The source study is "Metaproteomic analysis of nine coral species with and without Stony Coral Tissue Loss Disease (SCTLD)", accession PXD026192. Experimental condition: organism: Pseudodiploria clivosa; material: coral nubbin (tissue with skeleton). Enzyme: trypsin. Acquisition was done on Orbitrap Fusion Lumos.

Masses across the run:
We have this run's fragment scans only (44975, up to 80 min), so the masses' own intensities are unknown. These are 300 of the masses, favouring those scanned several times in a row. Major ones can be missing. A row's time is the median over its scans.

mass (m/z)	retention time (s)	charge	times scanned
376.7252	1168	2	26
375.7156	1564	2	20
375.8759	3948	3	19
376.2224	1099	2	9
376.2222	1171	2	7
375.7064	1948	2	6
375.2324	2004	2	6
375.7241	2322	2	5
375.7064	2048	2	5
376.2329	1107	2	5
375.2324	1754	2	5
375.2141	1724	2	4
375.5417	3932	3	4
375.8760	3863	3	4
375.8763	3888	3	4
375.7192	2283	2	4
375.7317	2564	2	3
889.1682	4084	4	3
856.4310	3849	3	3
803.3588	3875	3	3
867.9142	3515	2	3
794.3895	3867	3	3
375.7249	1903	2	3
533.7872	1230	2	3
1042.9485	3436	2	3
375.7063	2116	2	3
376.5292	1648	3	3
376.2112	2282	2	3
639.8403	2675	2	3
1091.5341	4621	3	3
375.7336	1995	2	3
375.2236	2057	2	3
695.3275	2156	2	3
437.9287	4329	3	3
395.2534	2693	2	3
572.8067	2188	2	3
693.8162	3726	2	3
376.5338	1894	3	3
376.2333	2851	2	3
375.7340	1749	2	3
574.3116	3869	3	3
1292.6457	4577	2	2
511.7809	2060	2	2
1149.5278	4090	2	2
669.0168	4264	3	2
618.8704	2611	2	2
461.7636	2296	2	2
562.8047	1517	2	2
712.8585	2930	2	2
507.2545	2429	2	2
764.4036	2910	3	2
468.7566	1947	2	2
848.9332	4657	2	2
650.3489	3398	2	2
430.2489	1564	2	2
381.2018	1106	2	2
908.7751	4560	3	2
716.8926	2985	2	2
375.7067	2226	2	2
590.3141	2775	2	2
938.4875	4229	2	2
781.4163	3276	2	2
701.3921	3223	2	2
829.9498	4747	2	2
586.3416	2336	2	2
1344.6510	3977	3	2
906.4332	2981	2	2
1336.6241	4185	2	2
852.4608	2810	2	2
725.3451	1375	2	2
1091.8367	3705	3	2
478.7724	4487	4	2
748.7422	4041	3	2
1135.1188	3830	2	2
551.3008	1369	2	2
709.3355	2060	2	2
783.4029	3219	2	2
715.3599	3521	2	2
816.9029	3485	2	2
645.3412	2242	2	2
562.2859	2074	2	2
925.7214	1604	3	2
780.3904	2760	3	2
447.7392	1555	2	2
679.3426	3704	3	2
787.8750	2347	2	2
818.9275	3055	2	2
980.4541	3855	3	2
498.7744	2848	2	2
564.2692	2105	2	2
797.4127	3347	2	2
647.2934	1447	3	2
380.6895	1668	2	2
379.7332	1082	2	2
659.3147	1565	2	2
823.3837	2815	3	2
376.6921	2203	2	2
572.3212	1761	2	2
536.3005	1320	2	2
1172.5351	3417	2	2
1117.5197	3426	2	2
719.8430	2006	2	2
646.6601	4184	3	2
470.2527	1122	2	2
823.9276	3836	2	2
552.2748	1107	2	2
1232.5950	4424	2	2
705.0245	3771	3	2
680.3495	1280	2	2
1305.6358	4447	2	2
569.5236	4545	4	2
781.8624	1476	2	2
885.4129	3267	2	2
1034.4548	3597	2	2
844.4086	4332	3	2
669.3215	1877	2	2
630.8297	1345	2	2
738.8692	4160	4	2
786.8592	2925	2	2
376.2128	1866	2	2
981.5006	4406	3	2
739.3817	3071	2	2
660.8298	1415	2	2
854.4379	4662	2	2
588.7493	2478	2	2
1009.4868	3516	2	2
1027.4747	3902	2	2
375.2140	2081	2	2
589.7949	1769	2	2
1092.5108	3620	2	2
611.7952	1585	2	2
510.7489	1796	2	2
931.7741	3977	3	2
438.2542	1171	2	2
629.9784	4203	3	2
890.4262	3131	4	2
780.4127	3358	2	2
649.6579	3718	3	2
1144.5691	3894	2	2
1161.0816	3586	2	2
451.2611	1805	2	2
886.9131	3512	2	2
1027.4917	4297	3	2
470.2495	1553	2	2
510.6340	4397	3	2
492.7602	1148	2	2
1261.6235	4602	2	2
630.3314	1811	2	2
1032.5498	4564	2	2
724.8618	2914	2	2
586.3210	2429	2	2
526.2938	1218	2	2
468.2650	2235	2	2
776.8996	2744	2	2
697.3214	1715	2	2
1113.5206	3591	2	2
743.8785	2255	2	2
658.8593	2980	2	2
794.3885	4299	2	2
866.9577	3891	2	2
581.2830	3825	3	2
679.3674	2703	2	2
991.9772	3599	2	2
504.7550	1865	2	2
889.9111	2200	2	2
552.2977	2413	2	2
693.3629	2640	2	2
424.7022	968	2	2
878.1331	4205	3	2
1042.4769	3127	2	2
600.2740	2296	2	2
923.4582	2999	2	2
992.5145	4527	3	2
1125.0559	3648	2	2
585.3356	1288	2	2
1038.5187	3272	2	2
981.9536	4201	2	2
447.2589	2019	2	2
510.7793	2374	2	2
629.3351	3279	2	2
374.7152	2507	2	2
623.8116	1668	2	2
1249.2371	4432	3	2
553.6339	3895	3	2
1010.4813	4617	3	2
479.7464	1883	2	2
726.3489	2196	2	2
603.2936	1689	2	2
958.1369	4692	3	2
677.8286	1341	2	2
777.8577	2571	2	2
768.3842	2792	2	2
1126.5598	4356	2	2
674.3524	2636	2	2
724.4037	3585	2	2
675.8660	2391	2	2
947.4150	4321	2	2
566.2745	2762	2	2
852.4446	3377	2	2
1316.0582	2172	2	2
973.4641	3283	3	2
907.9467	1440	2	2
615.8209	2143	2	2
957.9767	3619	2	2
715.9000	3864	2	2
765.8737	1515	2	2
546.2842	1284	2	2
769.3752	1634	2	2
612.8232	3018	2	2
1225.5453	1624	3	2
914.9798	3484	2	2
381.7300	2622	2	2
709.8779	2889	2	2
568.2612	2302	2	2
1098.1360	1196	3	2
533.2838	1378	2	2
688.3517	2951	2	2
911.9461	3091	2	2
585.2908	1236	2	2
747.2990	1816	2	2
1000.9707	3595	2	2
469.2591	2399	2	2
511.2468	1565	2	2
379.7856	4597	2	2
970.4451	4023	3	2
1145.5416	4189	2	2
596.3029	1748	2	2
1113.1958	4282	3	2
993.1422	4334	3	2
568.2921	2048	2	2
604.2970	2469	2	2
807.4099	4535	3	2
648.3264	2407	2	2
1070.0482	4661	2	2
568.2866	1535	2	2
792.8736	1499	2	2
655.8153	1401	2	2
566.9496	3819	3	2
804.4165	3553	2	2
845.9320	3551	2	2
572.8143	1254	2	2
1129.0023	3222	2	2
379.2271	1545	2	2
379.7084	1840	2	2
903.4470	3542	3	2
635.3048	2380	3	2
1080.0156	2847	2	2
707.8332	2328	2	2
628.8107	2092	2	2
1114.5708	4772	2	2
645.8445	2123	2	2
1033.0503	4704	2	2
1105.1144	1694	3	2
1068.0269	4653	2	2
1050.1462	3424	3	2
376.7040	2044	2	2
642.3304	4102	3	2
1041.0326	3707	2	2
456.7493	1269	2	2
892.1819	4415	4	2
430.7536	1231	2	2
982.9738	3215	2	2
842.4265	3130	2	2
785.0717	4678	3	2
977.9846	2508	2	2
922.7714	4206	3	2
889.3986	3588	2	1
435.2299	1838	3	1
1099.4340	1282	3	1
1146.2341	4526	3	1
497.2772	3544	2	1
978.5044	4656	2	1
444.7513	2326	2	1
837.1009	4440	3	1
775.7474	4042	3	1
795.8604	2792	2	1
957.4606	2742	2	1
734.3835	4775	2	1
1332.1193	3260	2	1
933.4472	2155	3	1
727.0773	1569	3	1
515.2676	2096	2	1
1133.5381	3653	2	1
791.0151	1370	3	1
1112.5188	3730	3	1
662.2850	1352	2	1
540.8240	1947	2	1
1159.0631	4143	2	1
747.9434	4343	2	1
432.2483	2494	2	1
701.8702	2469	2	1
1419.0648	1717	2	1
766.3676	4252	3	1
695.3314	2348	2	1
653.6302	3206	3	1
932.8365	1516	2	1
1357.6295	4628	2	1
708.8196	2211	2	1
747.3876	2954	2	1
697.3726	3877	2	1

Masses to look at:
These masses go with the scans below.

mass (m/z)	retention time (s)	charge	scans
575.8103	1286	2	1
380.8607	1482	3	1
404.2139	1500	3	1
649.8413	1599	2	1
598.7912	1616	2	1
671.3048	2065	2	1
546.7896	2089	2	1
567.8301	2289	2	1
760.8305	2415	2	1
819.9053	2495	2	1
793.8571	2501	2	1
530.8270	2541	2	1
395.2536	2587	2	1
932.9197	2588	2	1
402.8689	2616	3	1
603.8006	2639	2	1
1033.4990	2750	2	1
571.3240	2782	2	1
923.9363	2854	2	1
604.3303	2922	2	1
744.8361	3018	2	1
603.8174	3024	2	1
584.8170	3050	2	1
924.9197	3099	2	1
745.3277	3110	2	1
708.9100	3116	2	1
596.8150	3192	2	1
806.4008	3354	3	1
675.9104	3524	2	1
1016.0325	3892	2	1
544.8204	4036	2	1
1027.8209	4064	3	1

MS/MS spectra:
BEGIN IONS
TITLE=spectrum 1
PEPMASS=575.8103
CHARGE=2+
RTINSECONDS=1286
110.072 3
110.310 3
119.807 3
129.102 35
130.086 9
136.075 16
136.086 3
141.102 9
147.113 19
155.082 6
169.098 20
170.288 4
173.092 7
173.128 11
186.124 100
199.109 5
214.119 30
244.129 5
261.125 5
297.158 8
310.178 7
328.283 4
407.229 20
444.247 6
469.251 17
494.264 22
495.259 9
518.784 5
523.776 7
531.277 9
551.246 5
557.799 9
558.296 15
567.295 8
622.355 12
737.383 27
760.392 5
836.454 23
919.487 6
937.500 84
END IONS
Peaks accounted for:
y1-H2O+	129.102
y1-NH3+	130.086
immonium Y	136.075
y1+	147.113
a2+	186.124
b2+	214.119
internal DK	244.129
internal PY	261.125
b3-H2O+	297.158
y2+	310.178
y3+	407.229
internal TVDK	444.247
y8++	469.251
y4+	494.264
y9++	518.784
parent-NH3++	567.295
y5+	622.355
y6+	737.383
y7+	836.454
y8-H2O+	919.487
y8+	937.500
Ranking:
- NVTVDKSPYK, secure

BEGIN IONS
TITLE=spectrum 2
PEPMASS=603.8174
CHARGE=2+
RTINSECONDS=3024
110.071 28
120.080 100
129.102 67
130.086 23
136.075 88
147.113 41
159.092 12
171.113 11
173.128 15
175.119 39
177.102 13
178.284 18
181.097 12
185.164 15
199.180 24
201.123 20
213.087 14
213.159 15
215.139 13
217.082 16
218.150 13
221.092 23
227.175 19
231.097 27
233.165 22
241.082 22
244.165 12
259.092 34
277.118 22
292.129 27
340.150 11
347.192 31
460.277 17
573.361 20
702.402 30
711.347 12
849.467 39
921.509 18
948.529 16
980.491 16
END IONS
Peaks accounted for:
immonium F	120.080
y1-H2O+	129.102
y1-NH3+	130.086
y1+	147.113
internal LI-CO	199.180
internal LI	227.175
a2+	231.097
b2-H2O+	241.082
b2+	259.092
internal FE	277.118
b3-H2O+	340.150
y3+	347.192
y4+	460.277
y5+	573.361
y6+	702.402
y7+	849.467
y8+	948.529
Ranking:
- EEVFELIAEK, secure

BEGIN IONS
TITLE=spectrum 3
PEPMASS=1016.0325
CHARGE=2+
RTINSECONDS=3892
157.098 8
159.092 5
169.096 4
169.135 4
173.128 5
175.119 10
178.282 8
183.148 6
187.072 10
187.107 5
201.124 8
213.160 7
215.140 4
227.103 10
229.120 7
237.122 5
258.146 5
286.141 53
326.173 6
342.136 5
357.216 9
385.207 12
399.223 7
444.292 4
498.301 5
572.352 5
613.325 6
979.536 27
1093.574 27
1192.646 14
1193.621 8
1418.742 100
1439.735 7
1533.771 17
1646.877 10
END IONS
Peaks accounted for: no assignments
Ranking: no peptide assigned

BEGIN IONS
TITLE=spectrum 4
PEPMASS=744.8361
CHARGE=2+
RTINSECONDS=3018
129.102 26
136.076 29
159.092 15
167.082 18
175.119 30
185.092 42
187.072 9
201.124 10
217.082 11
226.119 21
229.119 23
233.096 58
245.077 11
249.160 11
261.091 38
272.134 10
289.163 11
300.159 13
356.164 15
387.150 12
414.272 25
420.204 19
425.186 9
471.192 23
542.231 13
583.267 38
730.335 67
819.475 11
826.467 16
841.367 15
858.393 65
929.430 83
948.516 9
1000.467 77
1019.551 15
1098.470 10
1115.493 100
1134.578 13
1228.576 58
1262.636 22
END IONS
Peaks accounted for:
immonium Y	136.076
y1+	175.119
internal DA	187.072
internal LD-CO	201.124
internal LD	229.119
a2+	233.096
b2+	261.091
y2-NH3+	272.134
y2+	289.163
b3-H2O+	356.164
y3+	420.204
b4-H2O+	471.192
b5-H2O+	542.231
y4+	583.267
y5+	730.335
y6-NH3+	841.367
y6+	858.393
y7+	929.430
y8+	1000.467
y9-NH3+	1098.470
y9+	1115.493
y10+	1228.576
Ranking:
- EMLDAAQFYMNR, secure

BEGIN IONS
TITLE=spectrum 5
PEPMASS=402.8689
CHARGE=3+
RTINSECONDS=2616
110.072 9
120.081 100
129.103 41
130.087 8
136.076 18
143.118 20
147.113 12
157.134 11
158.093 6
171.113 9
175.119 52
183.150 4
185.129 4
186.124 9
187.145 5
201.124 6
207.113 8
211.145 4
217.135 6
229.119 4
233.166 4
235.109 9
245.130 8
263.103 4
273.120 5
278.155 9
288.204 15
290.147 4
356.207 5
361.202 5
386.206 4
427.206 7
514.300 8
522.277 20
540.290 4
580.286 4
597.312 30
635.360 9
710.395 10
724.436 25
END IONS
Peaks accounted for:
immonium H	110.072
immonium F	120.081
internal LG-CO	143.118
y1-NH3+	158.093
internal LG	171.113
y1+	175.119
a2+	207.113
b2+	235.109
internal DF	263.103
y2-NH3+	273.120
y2+	290.147
y3+	427.206
y4-H2O+	522.277
y4+	540.290
y5-NH3+	580.286
y5+	597.312
y6+	710.395
Ranking:
- FSDFLGLHDR, secure

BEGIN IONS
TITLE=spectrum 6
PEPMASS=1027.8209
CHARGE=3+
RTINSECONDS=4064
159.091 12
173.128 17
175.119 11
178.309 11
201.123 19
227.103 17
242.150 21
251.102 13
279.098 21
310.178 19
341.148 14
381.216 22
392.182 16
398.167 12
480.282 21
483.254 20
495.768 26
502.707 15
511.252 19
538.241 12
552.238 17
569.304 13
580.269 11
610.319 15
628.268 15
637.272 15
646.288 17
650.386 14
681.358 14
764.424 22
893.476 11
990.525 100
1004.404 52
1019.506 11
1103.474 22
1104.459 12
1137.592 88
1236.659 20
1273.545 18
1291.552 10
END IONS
Peaks accounted for:
internal VT-CO	173.128
internal VT	201.123
internal PE	227.103
b2+	242.150
internal YD-CO	251.102
internal YD	279.098
y2+	310.178
internal PEN	341.148
y3+	381.216
internal LYD	392.182
internal PENG	398.167
y4+	480.282
y9++	495.768
internal PENGL	511.252
y10++	569.304
y11-NH3++	610.319
y6+	650.386
y7+	764.424
y8+	893.476
y9+	990.525
y10+	1137.592
y11+	1236.659
Ranking:
- IQEQMGGDDVTNLYDYVFPENGLVAYK at M+3, uncertain
- IQEQMGGDDVTN(deam)LYDYVFPENGLVAYK at M+2, outside chance
- IQEQ(deam)MGGDDVTNLYDYVFPENGLVAYK at M+2, outside chance
Either deamidation, or the instrument picked a heavier isotope.

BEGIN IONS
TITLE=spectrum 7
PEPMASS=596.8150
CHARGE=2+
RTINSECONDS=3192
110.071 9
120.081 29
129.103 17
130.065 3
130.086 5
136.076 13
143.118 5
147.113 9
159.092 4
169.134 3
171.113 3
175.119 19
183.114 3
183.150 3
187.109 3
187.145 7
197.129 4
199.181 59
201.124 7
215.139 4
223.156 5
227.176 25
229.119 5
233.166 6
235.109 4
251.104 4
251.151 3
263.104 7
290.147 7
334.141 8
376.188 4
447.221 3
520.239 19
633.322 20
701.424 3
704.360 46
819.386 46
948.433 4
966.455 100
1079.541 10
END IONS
Peaks accounted for:
immonium F	120.081
y1+	175.119
internal LT-CO	187.145
internal LT-H2O	197.129
a2+	199.181
internal LT	215.139
b2+	227.176
internal FD-CO	235.109
internal FD	263.104
y2+	290.147
internal FDA	334.141
internal LFD	376.188
y4+	520.239
y5+	633.322
y6+	704.360
y7+	819.386
y8+	966.455
y9+	1079.541
Ranking:
- LLFDALTEDR, secure

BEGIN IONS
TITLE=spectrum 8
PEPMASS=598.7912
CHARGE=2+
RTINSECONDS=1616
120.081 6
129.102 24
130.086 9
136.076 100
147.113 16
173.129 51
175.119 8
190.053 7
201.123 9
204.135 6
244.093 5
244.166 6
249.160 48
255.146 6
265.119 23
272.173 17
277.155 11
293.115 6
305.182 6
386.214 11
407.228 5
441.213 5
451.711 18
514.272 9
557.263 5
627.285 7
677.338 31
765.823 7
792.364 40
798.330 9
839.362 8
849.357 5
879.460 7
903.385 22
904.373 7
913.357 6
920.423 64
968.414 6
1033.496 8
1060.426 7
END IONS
Peaks accounted for:
immonium Y	136.076
y1+	175.119
internal QD	244.093
a2+	249.160
y2-NH3+	255.146
y2+	272.173
b2+	277.155
y3+	386.214
y7-H2O++	451.711
y4+	514.272
y5+	677.338
y6+	792.364
y7+	920.423
y8+	1033.496
Ranking:
- YLQDYQNPR, secure

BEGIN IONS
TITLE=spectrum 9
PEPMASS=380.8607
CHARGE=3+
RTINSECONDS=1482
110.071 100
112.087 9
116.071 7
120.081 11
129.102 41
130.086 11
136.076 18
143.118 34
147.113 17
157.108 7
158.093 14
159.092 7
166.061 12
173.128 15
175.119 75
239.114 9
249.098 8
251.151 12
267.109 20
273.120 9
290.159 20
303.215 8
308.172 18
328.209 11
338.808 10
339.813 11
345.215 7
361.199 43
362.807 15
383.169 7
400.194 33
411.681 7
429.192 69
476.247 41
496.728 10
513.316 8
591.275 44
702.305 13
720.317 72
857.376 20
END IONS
Peaks accounted for:
immonium H	110.071
immonium R-NH3	112.087
a2+	143.118
y1-H2O+	157.108
y1-NH3+	158.093
y1+	175.119
internal HE-CO	239.114
internal HE-H2O	249.098
internal IH	251.151
internal HE	267.109
y2-NH3+	273.120
internal GIH	308.172
y7++	429.192
y4+	476.247
y5+	591.275
y6-H2O+	702.305
y6+	720.317
y7+	857.376
Ranking:
- LGIHEDSVN(deam)R, secure

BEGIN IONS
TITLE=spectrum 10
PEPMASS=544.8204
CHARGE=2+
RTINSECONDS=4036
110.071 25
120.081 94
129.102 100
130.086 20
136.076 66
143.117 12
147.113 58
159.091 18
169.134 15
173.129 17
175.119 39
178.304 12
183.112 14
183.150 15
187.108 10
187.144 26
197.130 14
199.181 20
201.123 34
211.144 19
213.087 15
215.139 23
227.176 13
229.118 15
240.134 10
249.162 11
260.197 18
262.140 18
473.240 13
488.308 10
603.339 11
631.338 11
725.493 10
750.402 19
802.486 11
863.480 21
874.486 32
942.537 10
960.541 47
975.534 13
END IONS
Peaks accounted for:
immonium F	120.081
y1-H2O+	129.102
y1-NH3+	130.086
y1+	147.113
y2+	262.140
internal PLFD	473.240
y4+	488.308
y5+	603.339
y6+	750.402
y7+	863.480
b8+	942.537
y8+	960.541
Ranking:
- KPLFDLLDK, secure

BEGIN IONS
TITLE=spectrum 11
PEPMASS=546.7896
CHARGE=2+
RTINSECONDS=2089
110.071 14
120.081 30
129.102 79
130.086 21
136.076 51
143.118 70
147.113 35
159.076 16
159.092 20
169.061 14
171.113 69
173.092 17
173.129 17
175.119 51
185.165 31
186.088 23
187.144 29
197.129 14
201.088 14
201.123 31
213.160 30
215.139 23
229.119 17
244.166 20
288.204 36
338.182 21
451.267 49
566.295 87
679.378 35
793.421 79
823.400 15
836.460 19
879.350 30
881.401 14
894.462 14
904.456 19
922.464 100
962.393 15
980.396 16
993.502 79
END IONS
Peaks accounted for:
immonium Y	136.076
a2+	143.118
b2+	171.113
internal AE-CO	173.092
y1+	175.119
internal AE	201.088
internal ID-CO	201.123
internal ID	229.119
y2+	338.182
y3+	451.267
y4+	566.295
y5+	679.378
y6+	793.421
y7-H2O+	904.456
y7+	922.464
y8+	993.502
Ranking:
- VAENIDIYR, secure

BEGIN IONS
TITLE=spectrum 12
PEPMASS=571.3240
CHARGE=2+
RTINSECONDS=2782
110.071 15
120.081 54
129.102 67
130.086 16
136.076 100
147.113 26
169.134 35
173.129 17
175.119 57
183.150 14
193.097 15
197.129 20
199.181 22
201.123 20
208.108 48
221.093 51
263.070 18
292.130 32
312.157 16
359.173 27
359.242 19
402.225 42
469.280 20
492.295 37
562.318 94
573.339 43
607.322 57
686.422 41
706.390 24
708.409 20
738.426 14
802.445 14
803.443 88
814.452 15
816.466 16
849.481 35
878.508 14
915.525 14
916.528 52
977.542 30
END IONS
Peaks accounted for:
immonium F	120.081
internal PV-CO	169.134
y1+	175.119
internal PV	197.129
b2-H2O+	208.108
internal PVN(deam)	312.157
y7++	402.225
y4+	492.295
parent-H2O++	562.318
y5+	607.322
y6+	706.390
b8-H2O+	802.445
y7+	803.443
y8+	916.528
Ranking:
- QPLPVN(deam)VAFR, secure

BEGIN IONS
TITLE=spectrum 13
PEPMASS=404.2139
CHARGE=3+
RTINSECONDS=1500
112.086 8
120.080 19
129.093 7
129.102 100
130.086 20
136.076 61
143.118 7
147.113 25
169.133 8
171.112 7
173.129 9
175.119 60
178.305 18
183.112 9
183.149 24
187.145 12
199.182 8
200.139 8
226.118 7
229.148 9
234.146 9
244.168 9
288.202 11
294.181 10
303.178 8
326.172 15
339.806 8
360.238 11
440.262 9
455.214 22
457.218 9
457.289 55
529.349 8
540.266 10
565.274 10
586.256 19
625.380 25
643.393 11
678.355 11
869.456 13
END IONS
Peaks accounted for:
immonium R-NH3	112.086
y1+	175.119
internal APG	226.118
y4++	229.148
internal PLN(deam)	326.172
y3+	360.238
y4-NH3+	440.262
internal PLN(deam)E	455.214
b4+	457.218
y4+	457.289
b5+	586.256
y6+	625.380
y8+	869.456
Ranking:
- MPLN(deam)EPAPGKR, secure

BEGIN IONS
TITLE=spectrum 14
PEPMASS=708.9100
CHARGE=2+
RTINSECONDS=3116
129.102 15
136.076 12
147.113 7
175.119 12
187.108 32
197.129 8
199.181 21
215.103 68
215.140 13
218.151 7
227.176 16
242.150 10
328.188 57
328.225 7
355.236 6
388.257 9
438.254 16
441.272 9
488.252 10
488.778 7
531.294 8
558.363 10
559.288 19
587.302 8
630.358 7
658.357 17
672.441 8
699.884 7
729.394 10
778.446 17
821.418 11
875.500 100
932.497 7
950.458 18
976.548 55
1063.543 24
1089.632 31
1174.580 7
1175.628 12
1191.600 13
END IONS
Peaks accounted for:
y1-H2O+	129.102
immonium Y	136.076
y1+	147.113
a2+	187.108
internal IT-H2O	197.129
internal II-CO	199.181
b2+	215.103
internal IT	215.140
y2+	218.151
internal II	227.176
internal GLA	242.150
b3+	328.188
internal IIT	328.225
internal LAVA	355.236
y4+	388.257
y9++	438.254
b4+	441.272
internal PGYGL	488.252
y10++	488.778
y6+	558.363
internal PGYGLA	559.288
y8+	778.446
y9+	875.500
y10+	976.548
y11+	1089.632
Ranking:
- N(deam)VIITPGYGLAVAK, secure

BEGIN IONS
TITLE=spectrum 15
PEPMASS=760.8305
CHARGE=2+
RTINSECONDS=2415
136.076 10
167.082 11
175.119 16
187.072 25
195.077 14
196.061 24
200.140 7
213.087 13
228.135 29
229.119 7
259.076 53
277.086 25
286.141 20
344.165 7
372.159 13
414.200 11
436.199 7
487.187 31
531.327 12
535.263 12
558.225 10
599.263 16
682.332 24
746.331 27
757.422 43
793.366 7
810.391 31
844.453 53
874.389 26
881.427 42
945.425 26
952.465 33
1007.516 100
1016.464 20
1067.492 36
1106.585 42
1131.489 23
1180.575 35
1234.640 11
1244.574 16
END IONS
Peaks accounted for:
immonium Y	136.076
y1+	175.119
b2-CH4SO+	213.087
b2-H2O+	259.076
b2+	277.086
b3-H2O+	372.159
y3+	436.199
b4-H2O+	487.187
y4-CH4SO+	535.263
b5-H2O+	558.225
y4+	599.263
y5-CH4SO+	682.332
y5+	746.331
y6-CH4SO+	810.391
y6+	874.389
y7-CH4SO+	881.427
y7+	945.425
y8-CH4SO+	952.465
y8+	1016.464
y9-CH4SO+	1067.492
y9+	1131.489
y10-CH4SO+	1180.575
y10+	1244.574
Ranking:
- EM(ox)LDAAQFYM(ox)NR, secure

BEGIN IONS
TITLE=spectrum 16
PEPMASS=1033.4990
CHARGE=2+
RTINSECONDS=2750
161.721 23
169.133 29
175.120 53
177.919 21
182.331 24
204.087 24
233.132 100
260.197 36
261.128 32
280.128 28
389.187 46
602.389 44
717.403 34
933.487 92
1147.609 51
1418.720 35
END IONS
Peaks accounted for:
a2+	233.132
y2+	260.197
b2+	261.128
b3+	389.187
y6+	602.389
y7+	717.403
y9+	933.487
y11+	1147.609
y14+	1418.720
Ranking:
- M(ox)IQSGN(deam)GDVTITN(deam)DGATILK, probable

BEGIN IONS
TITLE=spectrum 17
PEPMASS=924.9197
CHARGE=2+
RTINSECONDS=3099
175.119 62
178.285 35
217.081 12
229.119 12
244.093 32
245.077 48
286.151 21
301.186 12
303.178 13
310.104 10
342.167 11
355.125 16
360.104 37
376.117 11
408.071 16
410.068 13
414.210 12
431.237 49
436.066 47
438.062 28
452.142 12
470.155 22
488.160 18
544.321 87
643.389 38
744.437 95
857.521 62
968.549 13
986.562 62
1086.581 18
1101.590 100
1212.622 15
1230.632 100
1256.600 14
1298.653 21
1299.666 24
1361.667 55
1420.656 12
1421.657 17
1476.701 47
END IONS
Peaks accounted for:
y1+	175.119
internal N(deam)E-CO	217.081
b3+	244.093
internal N(deam)E	245.077
y2-NH3+	286.151
y2+	303.178
b4-H2O+	355.125
internal N(deam)ED	360.104
internal EDM	376.117
y3-NH3+	414.210
y3+	431.237
b5-H2O+	470.155
b5+	488.160
y4+	544.321
y5+	643.389
y6+	744.437
y7+	857.521
y8-H2O+	968.549
y8+	986.562
y9+	1101.590
y10-H2O+	1212.622
y10+	1230.632
y11+	1361.667
y12+	1476.701
Ranking:
- GAN(deam)EDMEN(deam)ELTVLQQR, probable

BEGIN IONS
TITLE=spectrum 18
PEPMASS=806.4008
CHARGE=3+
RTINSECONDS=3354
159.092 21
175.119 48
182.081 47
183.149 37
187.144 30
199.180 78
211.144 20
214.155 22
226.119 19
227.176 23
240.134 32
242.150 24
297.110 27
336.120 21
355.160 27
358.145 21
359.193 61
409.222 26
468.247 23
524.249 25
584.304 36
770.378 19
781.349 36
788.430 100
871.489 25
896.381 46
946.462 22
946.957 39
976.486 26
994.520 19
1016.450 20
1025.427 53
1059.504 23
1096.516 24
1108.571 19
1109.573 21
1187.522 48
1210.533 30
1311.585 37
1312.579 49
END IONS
Peaks accounted for:
y1+	175.119
a2+	214.155
b2+	242.150
internal PEQ	355.160
y3+	409.222
internal PEQL	468.247
y4+	524.249
y7+	781.349
y8+	896.381
y17++	946.462
y17++ iso1	946.957
b8-NH3+	976.486
y9+	1025.427
y11+	1210.533
y12+	1311.585
y12+ iso1	1312.579
Ranking:
- QLFHPEQLITGKEDAAN(deam)N(deam)YAR, probable

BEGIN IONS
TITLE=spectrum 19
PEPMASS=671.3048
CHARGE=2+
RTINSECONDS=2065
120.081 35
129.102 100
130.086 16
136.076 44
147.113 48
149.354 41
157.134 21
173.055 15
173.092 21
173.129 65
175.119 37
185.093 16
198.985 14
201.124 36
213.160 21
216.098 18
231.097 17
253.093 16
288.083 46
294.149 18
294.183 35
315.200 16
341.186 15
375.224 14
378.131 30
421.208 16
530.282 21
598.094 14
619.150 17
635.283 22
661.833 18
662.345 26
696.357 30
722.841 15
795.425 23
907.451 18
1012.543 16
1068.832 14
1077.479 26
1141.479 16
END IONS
Peaks accounted for: no assignments
Ranking: no reliable match

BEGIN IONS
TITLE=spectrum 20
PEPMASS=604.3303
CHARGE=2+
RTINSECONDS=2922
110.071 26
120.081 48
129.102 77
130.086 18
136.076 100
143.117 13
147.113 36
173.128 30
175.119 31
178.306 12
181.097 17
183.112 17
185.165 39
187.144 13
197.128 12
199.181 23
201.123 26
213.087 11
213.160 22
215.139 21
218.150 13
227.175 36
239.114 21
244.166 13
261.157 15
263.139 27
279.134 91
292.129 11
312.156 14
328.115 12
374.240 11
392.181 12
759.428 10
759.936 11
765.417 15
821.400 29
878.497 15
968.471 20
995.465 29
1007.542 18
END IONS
Peaks accounted for:
y1-H2O+	129.102
y1-NH3+	130.086
immonium Y	136.076
y1+	147.113
a2+	173.128
b2-H2O+	183.112
b2+	201.123
y2+	261.157
b3-H2O+	312.156
y3+	374.240
internal LYD	392.181
y6+	765.417
y7+	878.497
y8+	1007.542
Ranking:
- VTELYDLLNK, secure

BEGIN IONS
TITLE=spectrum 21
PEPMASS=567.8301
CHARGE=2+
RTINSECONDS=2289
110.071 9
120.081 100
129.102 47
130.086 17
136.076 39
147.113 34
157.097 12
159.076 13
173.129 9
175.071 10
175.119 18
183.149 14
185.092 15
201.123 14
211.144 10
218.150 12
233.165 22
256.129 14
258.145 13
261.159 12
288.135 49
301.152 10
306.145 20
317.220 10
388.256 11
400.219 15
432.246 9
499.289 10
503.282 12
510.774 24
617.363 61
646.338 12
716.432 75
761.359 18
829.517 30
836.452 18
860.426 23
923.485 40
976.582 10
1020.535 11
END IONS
Peaks accounted for:
immonium F	120.081
y1-H2O+	129.102
y1-NH3+	130.086
y1+	147.113
b2+	159.076
y2-NH3+	201.123
y2+	218.150
internal FL-CO	233.165
internal FL	261.159
b3-H2O+	288.135
internal TQA	301.152
b3+	306.145
y3+	317.220
y4+	388.256
internal VTQA	400.219
y5-NH3+	499.289
y6+	617.363
y7+	716.432
y8+	829.517
y9+	976.582
Ranking:
- GTFLVTQAVAK, secure

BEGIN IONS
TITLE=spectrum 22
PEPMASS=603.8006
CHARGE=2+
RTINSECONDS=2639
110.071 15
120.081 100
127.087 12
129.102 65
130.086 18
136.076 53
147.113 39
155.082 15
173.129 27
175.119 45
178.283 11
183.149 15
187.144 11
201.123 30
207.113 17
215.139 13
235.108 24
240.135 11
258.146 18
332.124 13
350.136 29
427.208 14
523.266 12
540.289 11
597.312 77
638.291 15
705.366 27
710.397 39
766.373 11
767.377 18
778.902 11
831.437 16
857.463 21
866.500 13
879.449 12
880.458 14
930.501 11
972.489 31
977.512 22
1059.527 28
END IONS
Same neutral mass as scan 5, at another charge and at about the same time. Recurring here: scan 5's b2+, y1+, y3+, y4+, y5+ and y6+.
Peaks accounted for:
immonium H	110.071
immonium F	120.081
y1+	175.119
a2+	207.113
b2+	235.108
b3-H2O+	332.124
b3+	350.136
y3+	427.208
y4-NH3+	523.266
y4+	540.289
y5+	597.312
y6+	710.397
y7+	857.463
y8+	972.489
y9+	1059.527
Ranking:
- FSDFLGLHDR, secure

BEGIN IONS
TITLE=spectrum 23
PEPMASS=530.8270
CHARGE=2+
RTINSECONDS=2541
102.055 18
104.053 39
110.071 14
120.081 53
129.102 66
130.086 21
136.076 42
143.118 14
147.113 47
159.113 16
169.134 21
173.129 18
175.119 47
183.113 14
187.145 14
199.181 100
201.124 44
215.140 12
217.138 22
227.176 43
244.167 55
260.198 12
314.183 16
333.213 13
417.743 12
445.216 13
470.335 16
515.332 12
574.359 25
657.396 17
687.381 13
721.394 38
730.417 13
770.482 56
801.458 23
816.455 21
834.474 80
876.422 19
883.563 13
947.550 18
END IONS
Peaks accounted for:
immonium M	104.053
y1-H2O+	129.102
y1-NH3+	130.086
y1+	147.113
a2+	199.181
b2+	227.176
y3+	333.213
y7++	417.743
y5+	574.359
y6-CH4SO+	657.396
y6+	721.394
y7-CH4SO+	770.482
y7-H2O+	816.455
y7+	834.474
y8-CH4SO+	883.563
y8+	947.550
Ranking:
- LLLM(ox)LQSVK, secure

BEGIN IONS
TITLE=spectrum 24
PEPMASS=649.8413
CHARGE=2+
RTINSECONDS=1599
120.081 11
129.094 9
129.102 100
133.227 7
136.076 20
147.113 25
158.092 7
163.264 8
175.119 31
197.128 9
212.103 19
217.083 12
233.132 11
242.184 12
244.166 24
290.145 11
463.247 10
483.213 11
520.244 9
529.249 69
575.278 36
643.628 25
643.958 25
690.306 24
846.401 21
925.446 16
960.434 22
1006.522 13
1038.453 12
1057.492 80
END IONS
Peaks accounted for:
y1-NH3+	158.092
y1+	175.119
internal PN	212.103
b2+	242.184
y2+	290.145
y10-H2O++	520.244
y10++	529.249
y5+	575.278
y6+	690.306
y8+	846.401
y9+	960.434
y10+	1057.492
Ranking:
- KIPNGVN(deam)GVEDR, secure

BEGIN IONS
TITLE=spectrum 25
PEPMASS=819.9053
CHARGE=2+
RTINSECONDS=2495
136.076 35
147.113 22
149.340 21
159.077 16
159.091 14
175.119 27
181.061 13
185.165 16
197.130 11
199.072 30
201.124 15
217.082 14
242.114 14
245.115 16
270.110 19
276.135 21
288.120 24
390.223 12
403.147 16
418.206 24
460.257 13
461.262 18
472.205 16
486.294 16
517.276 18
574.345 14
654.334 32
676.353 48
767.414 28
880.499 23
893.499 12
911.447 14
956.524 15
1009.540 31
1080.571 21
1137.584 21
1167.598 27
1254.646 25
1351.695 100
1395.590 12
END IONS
Peaks accounted for:
internal SA	159.077
y1+	175.119
b2-H2O+	199.072
b2+	217.082
b3-H2O+	270.110
b3+	288.120
y4+	418.206
b5+	472.205
y5+	517.276
y6+	654.334
y13++	676.353
y7+	767.414
y8+	880.499
y9+	1009.540
y10+	1080.571
y11+	1167.598
y12+	1254.646
y13+	1351.695
Ranking:
- (ac)-SSAPSSAELLHVGGER, probable

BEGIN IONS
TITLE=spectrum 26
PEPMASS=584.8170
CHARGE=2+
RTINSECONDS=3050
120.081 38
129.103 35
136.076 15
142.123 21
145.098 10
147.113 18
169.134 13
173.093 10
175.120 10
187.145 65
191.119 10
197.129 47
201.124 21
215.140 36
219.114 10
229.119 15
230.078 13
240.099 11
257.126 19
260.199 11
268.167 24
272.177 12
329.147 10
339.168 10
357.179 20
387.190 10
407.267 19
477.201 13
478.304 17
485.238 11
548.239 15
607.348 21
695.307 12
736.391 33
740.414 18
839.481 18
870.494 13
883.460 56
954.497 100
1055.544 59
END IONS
Peaks accounted for:
immonium F	120.081
y1-H2O+	129.103
internal TA-CO	145.098
y1+	147.113
internal TA	173.093
a2+	187.145
internal AF-CO	191.119
b2-H2O+	197.129
b2+	215.140
internal AF	219.114
y2+	260.199
b3-H2O+	268.167
y3+	407.267
internal AFEE	477.201
y4+	478.304
y5+	607.348
y6+	736.391
y7+	883.460
y8+	954.497
y9+	1055.544
Ranking:
- ITAFEEAFLK, secure

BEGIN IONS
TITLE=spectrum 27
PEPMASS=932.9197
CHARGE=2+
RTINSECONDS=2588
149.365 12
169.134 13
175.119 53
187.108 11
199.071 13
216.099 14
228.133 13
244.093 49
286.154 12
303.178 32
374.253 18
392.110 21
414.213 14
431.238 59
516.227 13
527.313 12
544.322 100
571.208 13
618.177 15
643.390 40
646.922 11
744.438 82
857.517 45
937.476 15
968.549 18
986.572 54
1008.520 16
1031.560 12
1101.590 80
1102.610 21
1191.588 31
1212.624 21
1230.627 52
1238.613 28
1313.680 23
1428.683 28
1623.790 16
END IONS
Against scan 17, the neutral mass is about 16.00 Da heavier. Recurring here: scan 17's y3+, y4+, y5+, y6+, y7+, y8+, y9+ and y10+.
Peaks accounted for:
y1+	175.119
a3+	216.099
b3+	244.093
y2-NH3+	286.154
y2+	303.178
internal EDM(ox)	392.110
y3-NH3+	414.213
y3+	431.238
y4+	544.322
b6-NH3+	618.177
y5+	643.390
y6+	744.438
y7+	857.517
y8-H2O+	968.549
y8+	986.572
y9+	1101.590
y10-H2O+	1212.624
y10+	1230.627
y11-CH4SO+	1313.680
Ranking:
- GAN(deam)EDM(ox)EN(deam)ELTVLQQR, probable

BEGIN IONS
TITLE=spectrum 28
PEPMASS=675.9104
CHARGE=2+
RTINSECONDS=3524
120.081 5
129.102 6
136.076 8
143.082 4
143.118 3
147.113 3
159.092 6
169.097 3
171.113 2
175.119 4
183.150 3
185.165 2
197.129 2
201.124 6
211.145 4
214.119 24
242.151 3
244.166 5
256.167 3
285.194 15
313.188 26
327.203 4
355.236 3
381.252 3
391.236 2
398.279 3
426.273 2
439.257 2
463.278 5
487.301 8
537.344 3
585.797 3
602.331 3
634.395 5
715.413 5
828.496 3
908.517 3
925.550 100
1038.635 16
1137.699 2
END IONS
Peaks accounted for:
b2+	143.082
internal AV-CO	143.118
internal AV	171.113
y1+	175.119
internal IP-CO	183.150
internal IP	211.145
b3+	214.119
internal AAV	242.151
a4+	285.194
b4+	313.188
internal AAVI	355.236
internal AVIP	381.252
a5+	398.279
b5+	426.273
internal PILD	439.257
y8++	463.278
y4+	487.301
y5+	602.331
y6+	715.413
y7+	828.496
y8-NH3+	908.517
y8+	925.550
y9+	1038.635
y10+	1137.699
Ranking:
- AAAVIPILDLAQR, secure

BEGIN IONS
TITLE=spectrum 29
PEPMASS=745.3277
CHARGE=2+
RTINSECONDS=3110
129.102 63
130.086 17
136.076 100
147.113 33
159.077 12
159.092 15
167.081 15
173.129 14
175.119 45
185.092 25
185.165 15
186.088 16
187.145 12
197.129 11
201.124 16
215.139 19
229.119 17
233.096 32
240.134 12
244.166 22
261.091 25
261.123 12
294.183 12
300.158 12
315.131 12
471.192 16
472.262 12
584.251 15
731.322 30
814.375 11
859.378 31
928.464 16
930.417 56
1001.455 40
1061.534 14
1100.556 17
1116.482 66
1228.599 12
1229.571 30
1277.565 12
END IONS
Compared with scan 4, the neutral mass is about 0.98 Da heavier. Shared peaks include that scan's b2+ and y1+. Shifted by that mass: scan 4's y4+ to 584.251, y5+ to 731.322, y6+ to 859.378, y7+ to 930.417, y8+ to 1001.455.
Peaks accounted for:
immonium Y	136.076
y1+	175.119
internal LD-CO	201.124
internal LD	229.119
a2+	233.096
b2+	261.091
internal LDA	300.158
b4-H2O+	471.192
y4+	584.251
y5+	731.322
y6+	859.378
y7+	930.417
y8+	1001.455
y9+	1116.482
y10+	1229.571
Ranking:
- EMLDAAQFYMN(deam)R, secure

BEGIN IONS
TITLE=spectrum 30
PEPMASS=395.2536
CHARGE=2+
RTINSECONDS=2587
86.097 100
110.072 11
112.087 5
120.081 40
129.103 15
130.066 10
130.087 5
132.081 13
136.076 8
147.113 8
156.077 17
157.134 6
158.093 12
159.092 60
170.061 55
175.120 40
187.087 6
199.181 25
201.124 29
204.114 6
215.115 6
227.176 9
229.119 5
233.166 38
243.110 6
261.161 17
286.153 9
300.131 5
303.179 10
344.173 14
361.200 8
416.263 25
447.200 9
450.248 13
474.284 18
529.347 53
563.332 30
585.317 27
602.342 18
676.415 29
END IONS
Peaks accounted for:
immonium L/I	86.097
immonium R-NH3	112.087
immonium F	120.081
y1-NH3+	158.093
y1+	175.120
internal IL-CO	199.181
y2-NH3+	215.115
internal IL	227.176
a2+	233.166
b2+	261.161
y3-NH3+	286.153
y3+	303.179
y4+	416.263
y5+	529.347
y6+	676.415
Ranking:
- IFILAGR, uncertain
- IFLLAGR, uncertain
The sequence fits with Ile and with Leu.

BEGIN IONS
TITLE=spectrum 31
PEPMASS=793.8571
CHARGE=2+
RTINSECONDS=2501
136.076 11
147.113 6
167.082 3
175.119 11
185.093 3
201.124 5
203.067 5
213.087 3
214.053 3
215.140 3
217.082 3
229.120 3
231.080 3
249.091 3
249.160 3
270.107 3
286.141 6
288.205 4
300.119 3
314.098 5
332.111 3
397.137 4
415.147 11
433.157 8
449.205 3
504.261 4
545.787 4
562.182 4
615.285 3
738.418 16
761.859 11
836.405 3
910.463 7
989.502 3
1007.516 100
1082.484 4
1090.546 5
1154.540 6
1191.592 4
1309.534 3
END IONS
Peaks accounted for:
immonium Y	136.076
y1+	175.119
internal SL	201.124
b2+	203.067
internal SE	217.082
internal TM(ox)-H2O	231.080
internal TM(ox)	249.091
internal PGN(deam)	270.107
y2+	288.205
b3-H2O+	314.098
b3+	332.111
b4-H2O+	415.147
b4+	433.157
y9++	504.261
b5-H2O+	562.182
y6+	738.418
parent-CH4SO++	761.859
y7-NH3+	836.405
y8+	910.463
y9-H2O+	989.502
y9+	1007.516
y10+	1154.540
Ranking:
- DSETM(ox)PGN(deam)YSLSIR, secure

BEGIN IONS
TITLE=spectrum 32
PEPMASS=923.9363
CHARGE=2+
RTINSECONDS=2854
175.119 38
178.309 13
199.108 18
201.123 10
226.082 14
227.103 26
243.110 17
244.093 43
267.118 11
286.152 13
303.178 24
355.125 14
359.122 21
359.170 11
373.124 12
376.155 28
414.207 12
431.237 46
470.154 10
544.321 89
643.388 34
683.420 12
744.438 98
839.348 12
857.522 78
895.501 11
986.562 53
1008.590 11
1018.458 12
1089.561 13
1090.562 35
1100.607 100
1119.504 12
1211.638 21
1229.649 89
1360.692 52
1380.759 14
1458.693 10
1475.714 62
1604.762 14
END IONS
Compared with scan 17, the neutral mass is about 1.97 Da lighter. Shared peaks include scan 17's y1+, y2+, y3+, y4+, y5+, y6+, y7+ and y8+.
Peaks accounted for:
y1+	175.119
internal TV	201.123
b3-NH3+	226.082
b3+	243.110
internal NE	244.093
y2-NH3+	286.152
y2+	303.178
b4-NH3+	355.125
internal NED	359.122
y3-NH3+	414.207
y3+	431.237
b5-NH3+	470.154
y4+	544.321
y5+	643.388
y6+	744.438
y7+	857.522
y8+	986.562
y9+	1100.607
y10-H2O+	1211.638
y10+	1229.649
y11+	1360.692
y12-NH3+	1458.693
y12+	1475.714
y13+	1604.762
Ranking:
- GANEDMENELTVLQQR, secure

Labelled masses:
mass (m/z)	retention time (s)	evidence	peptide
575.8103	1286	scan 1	NVTVDKSPYK
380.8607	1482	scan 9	LGIHEDSVN(deam)R
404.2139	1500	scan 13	MPLN(deam)EPAPGKR
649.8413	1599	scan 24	KIPNGVN(deam)GVEDR
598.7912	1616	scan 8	YLQDYQNPR
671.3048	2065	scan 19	not assigned
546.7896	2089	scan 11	VAENIDIYR
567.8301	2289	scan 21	GTFLVTQAVAK
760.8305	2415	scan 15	EM(ox)LDAAQFYM(ox)NR
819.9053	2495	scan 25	(ac)-SSAPSSAELLHVGGER
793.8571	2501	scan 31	DSETM(ox)PGN(deam)YSLSIR
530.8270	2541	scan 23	LLLM(ox)LQSVK
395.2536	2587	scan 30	IFILAGR (I or L uncertain)
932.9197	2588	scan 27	GAN(deam)EDM(ox)EN(deam)ELTVLQQR
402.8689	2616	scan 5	FSDFLGLHDR
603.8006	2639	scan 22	FSDFLGLHDR
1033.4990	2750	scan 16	M(ox)IQSGN(deam)GDVTITN(deam)DGATILK
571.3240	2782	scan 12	QPLPVN(deam)VAFR
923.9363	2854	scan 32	GANEDMENELTVLQQR
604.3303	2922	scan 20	VTELYDLLNK
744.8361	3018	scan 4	EMLDAAQFYMNR
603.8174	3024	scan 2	EEVFELIAEK
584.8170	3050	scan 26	ITAFEEAFLK
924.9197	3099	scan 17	GAN(deam)EDMEN(deam)ELTVLQQR
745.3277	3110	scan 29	EMLDAAQFYMN(deam)R
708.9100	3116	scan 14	N(deam)VIITPGYGLAVAK
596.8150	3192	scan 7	LLFDALTEDR
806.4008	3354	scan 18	QLFHPEQLITGKEDAAN(deam)N(deam)YAR
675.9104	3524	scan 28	AAAVIPILDLAQR
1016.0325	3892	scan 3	not assigned
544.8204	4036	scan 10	KPLFDLLDK
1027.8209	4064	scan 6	IQEQMGGDDVTNLYDYVFPENGLVAYK at M+3 (uncertain)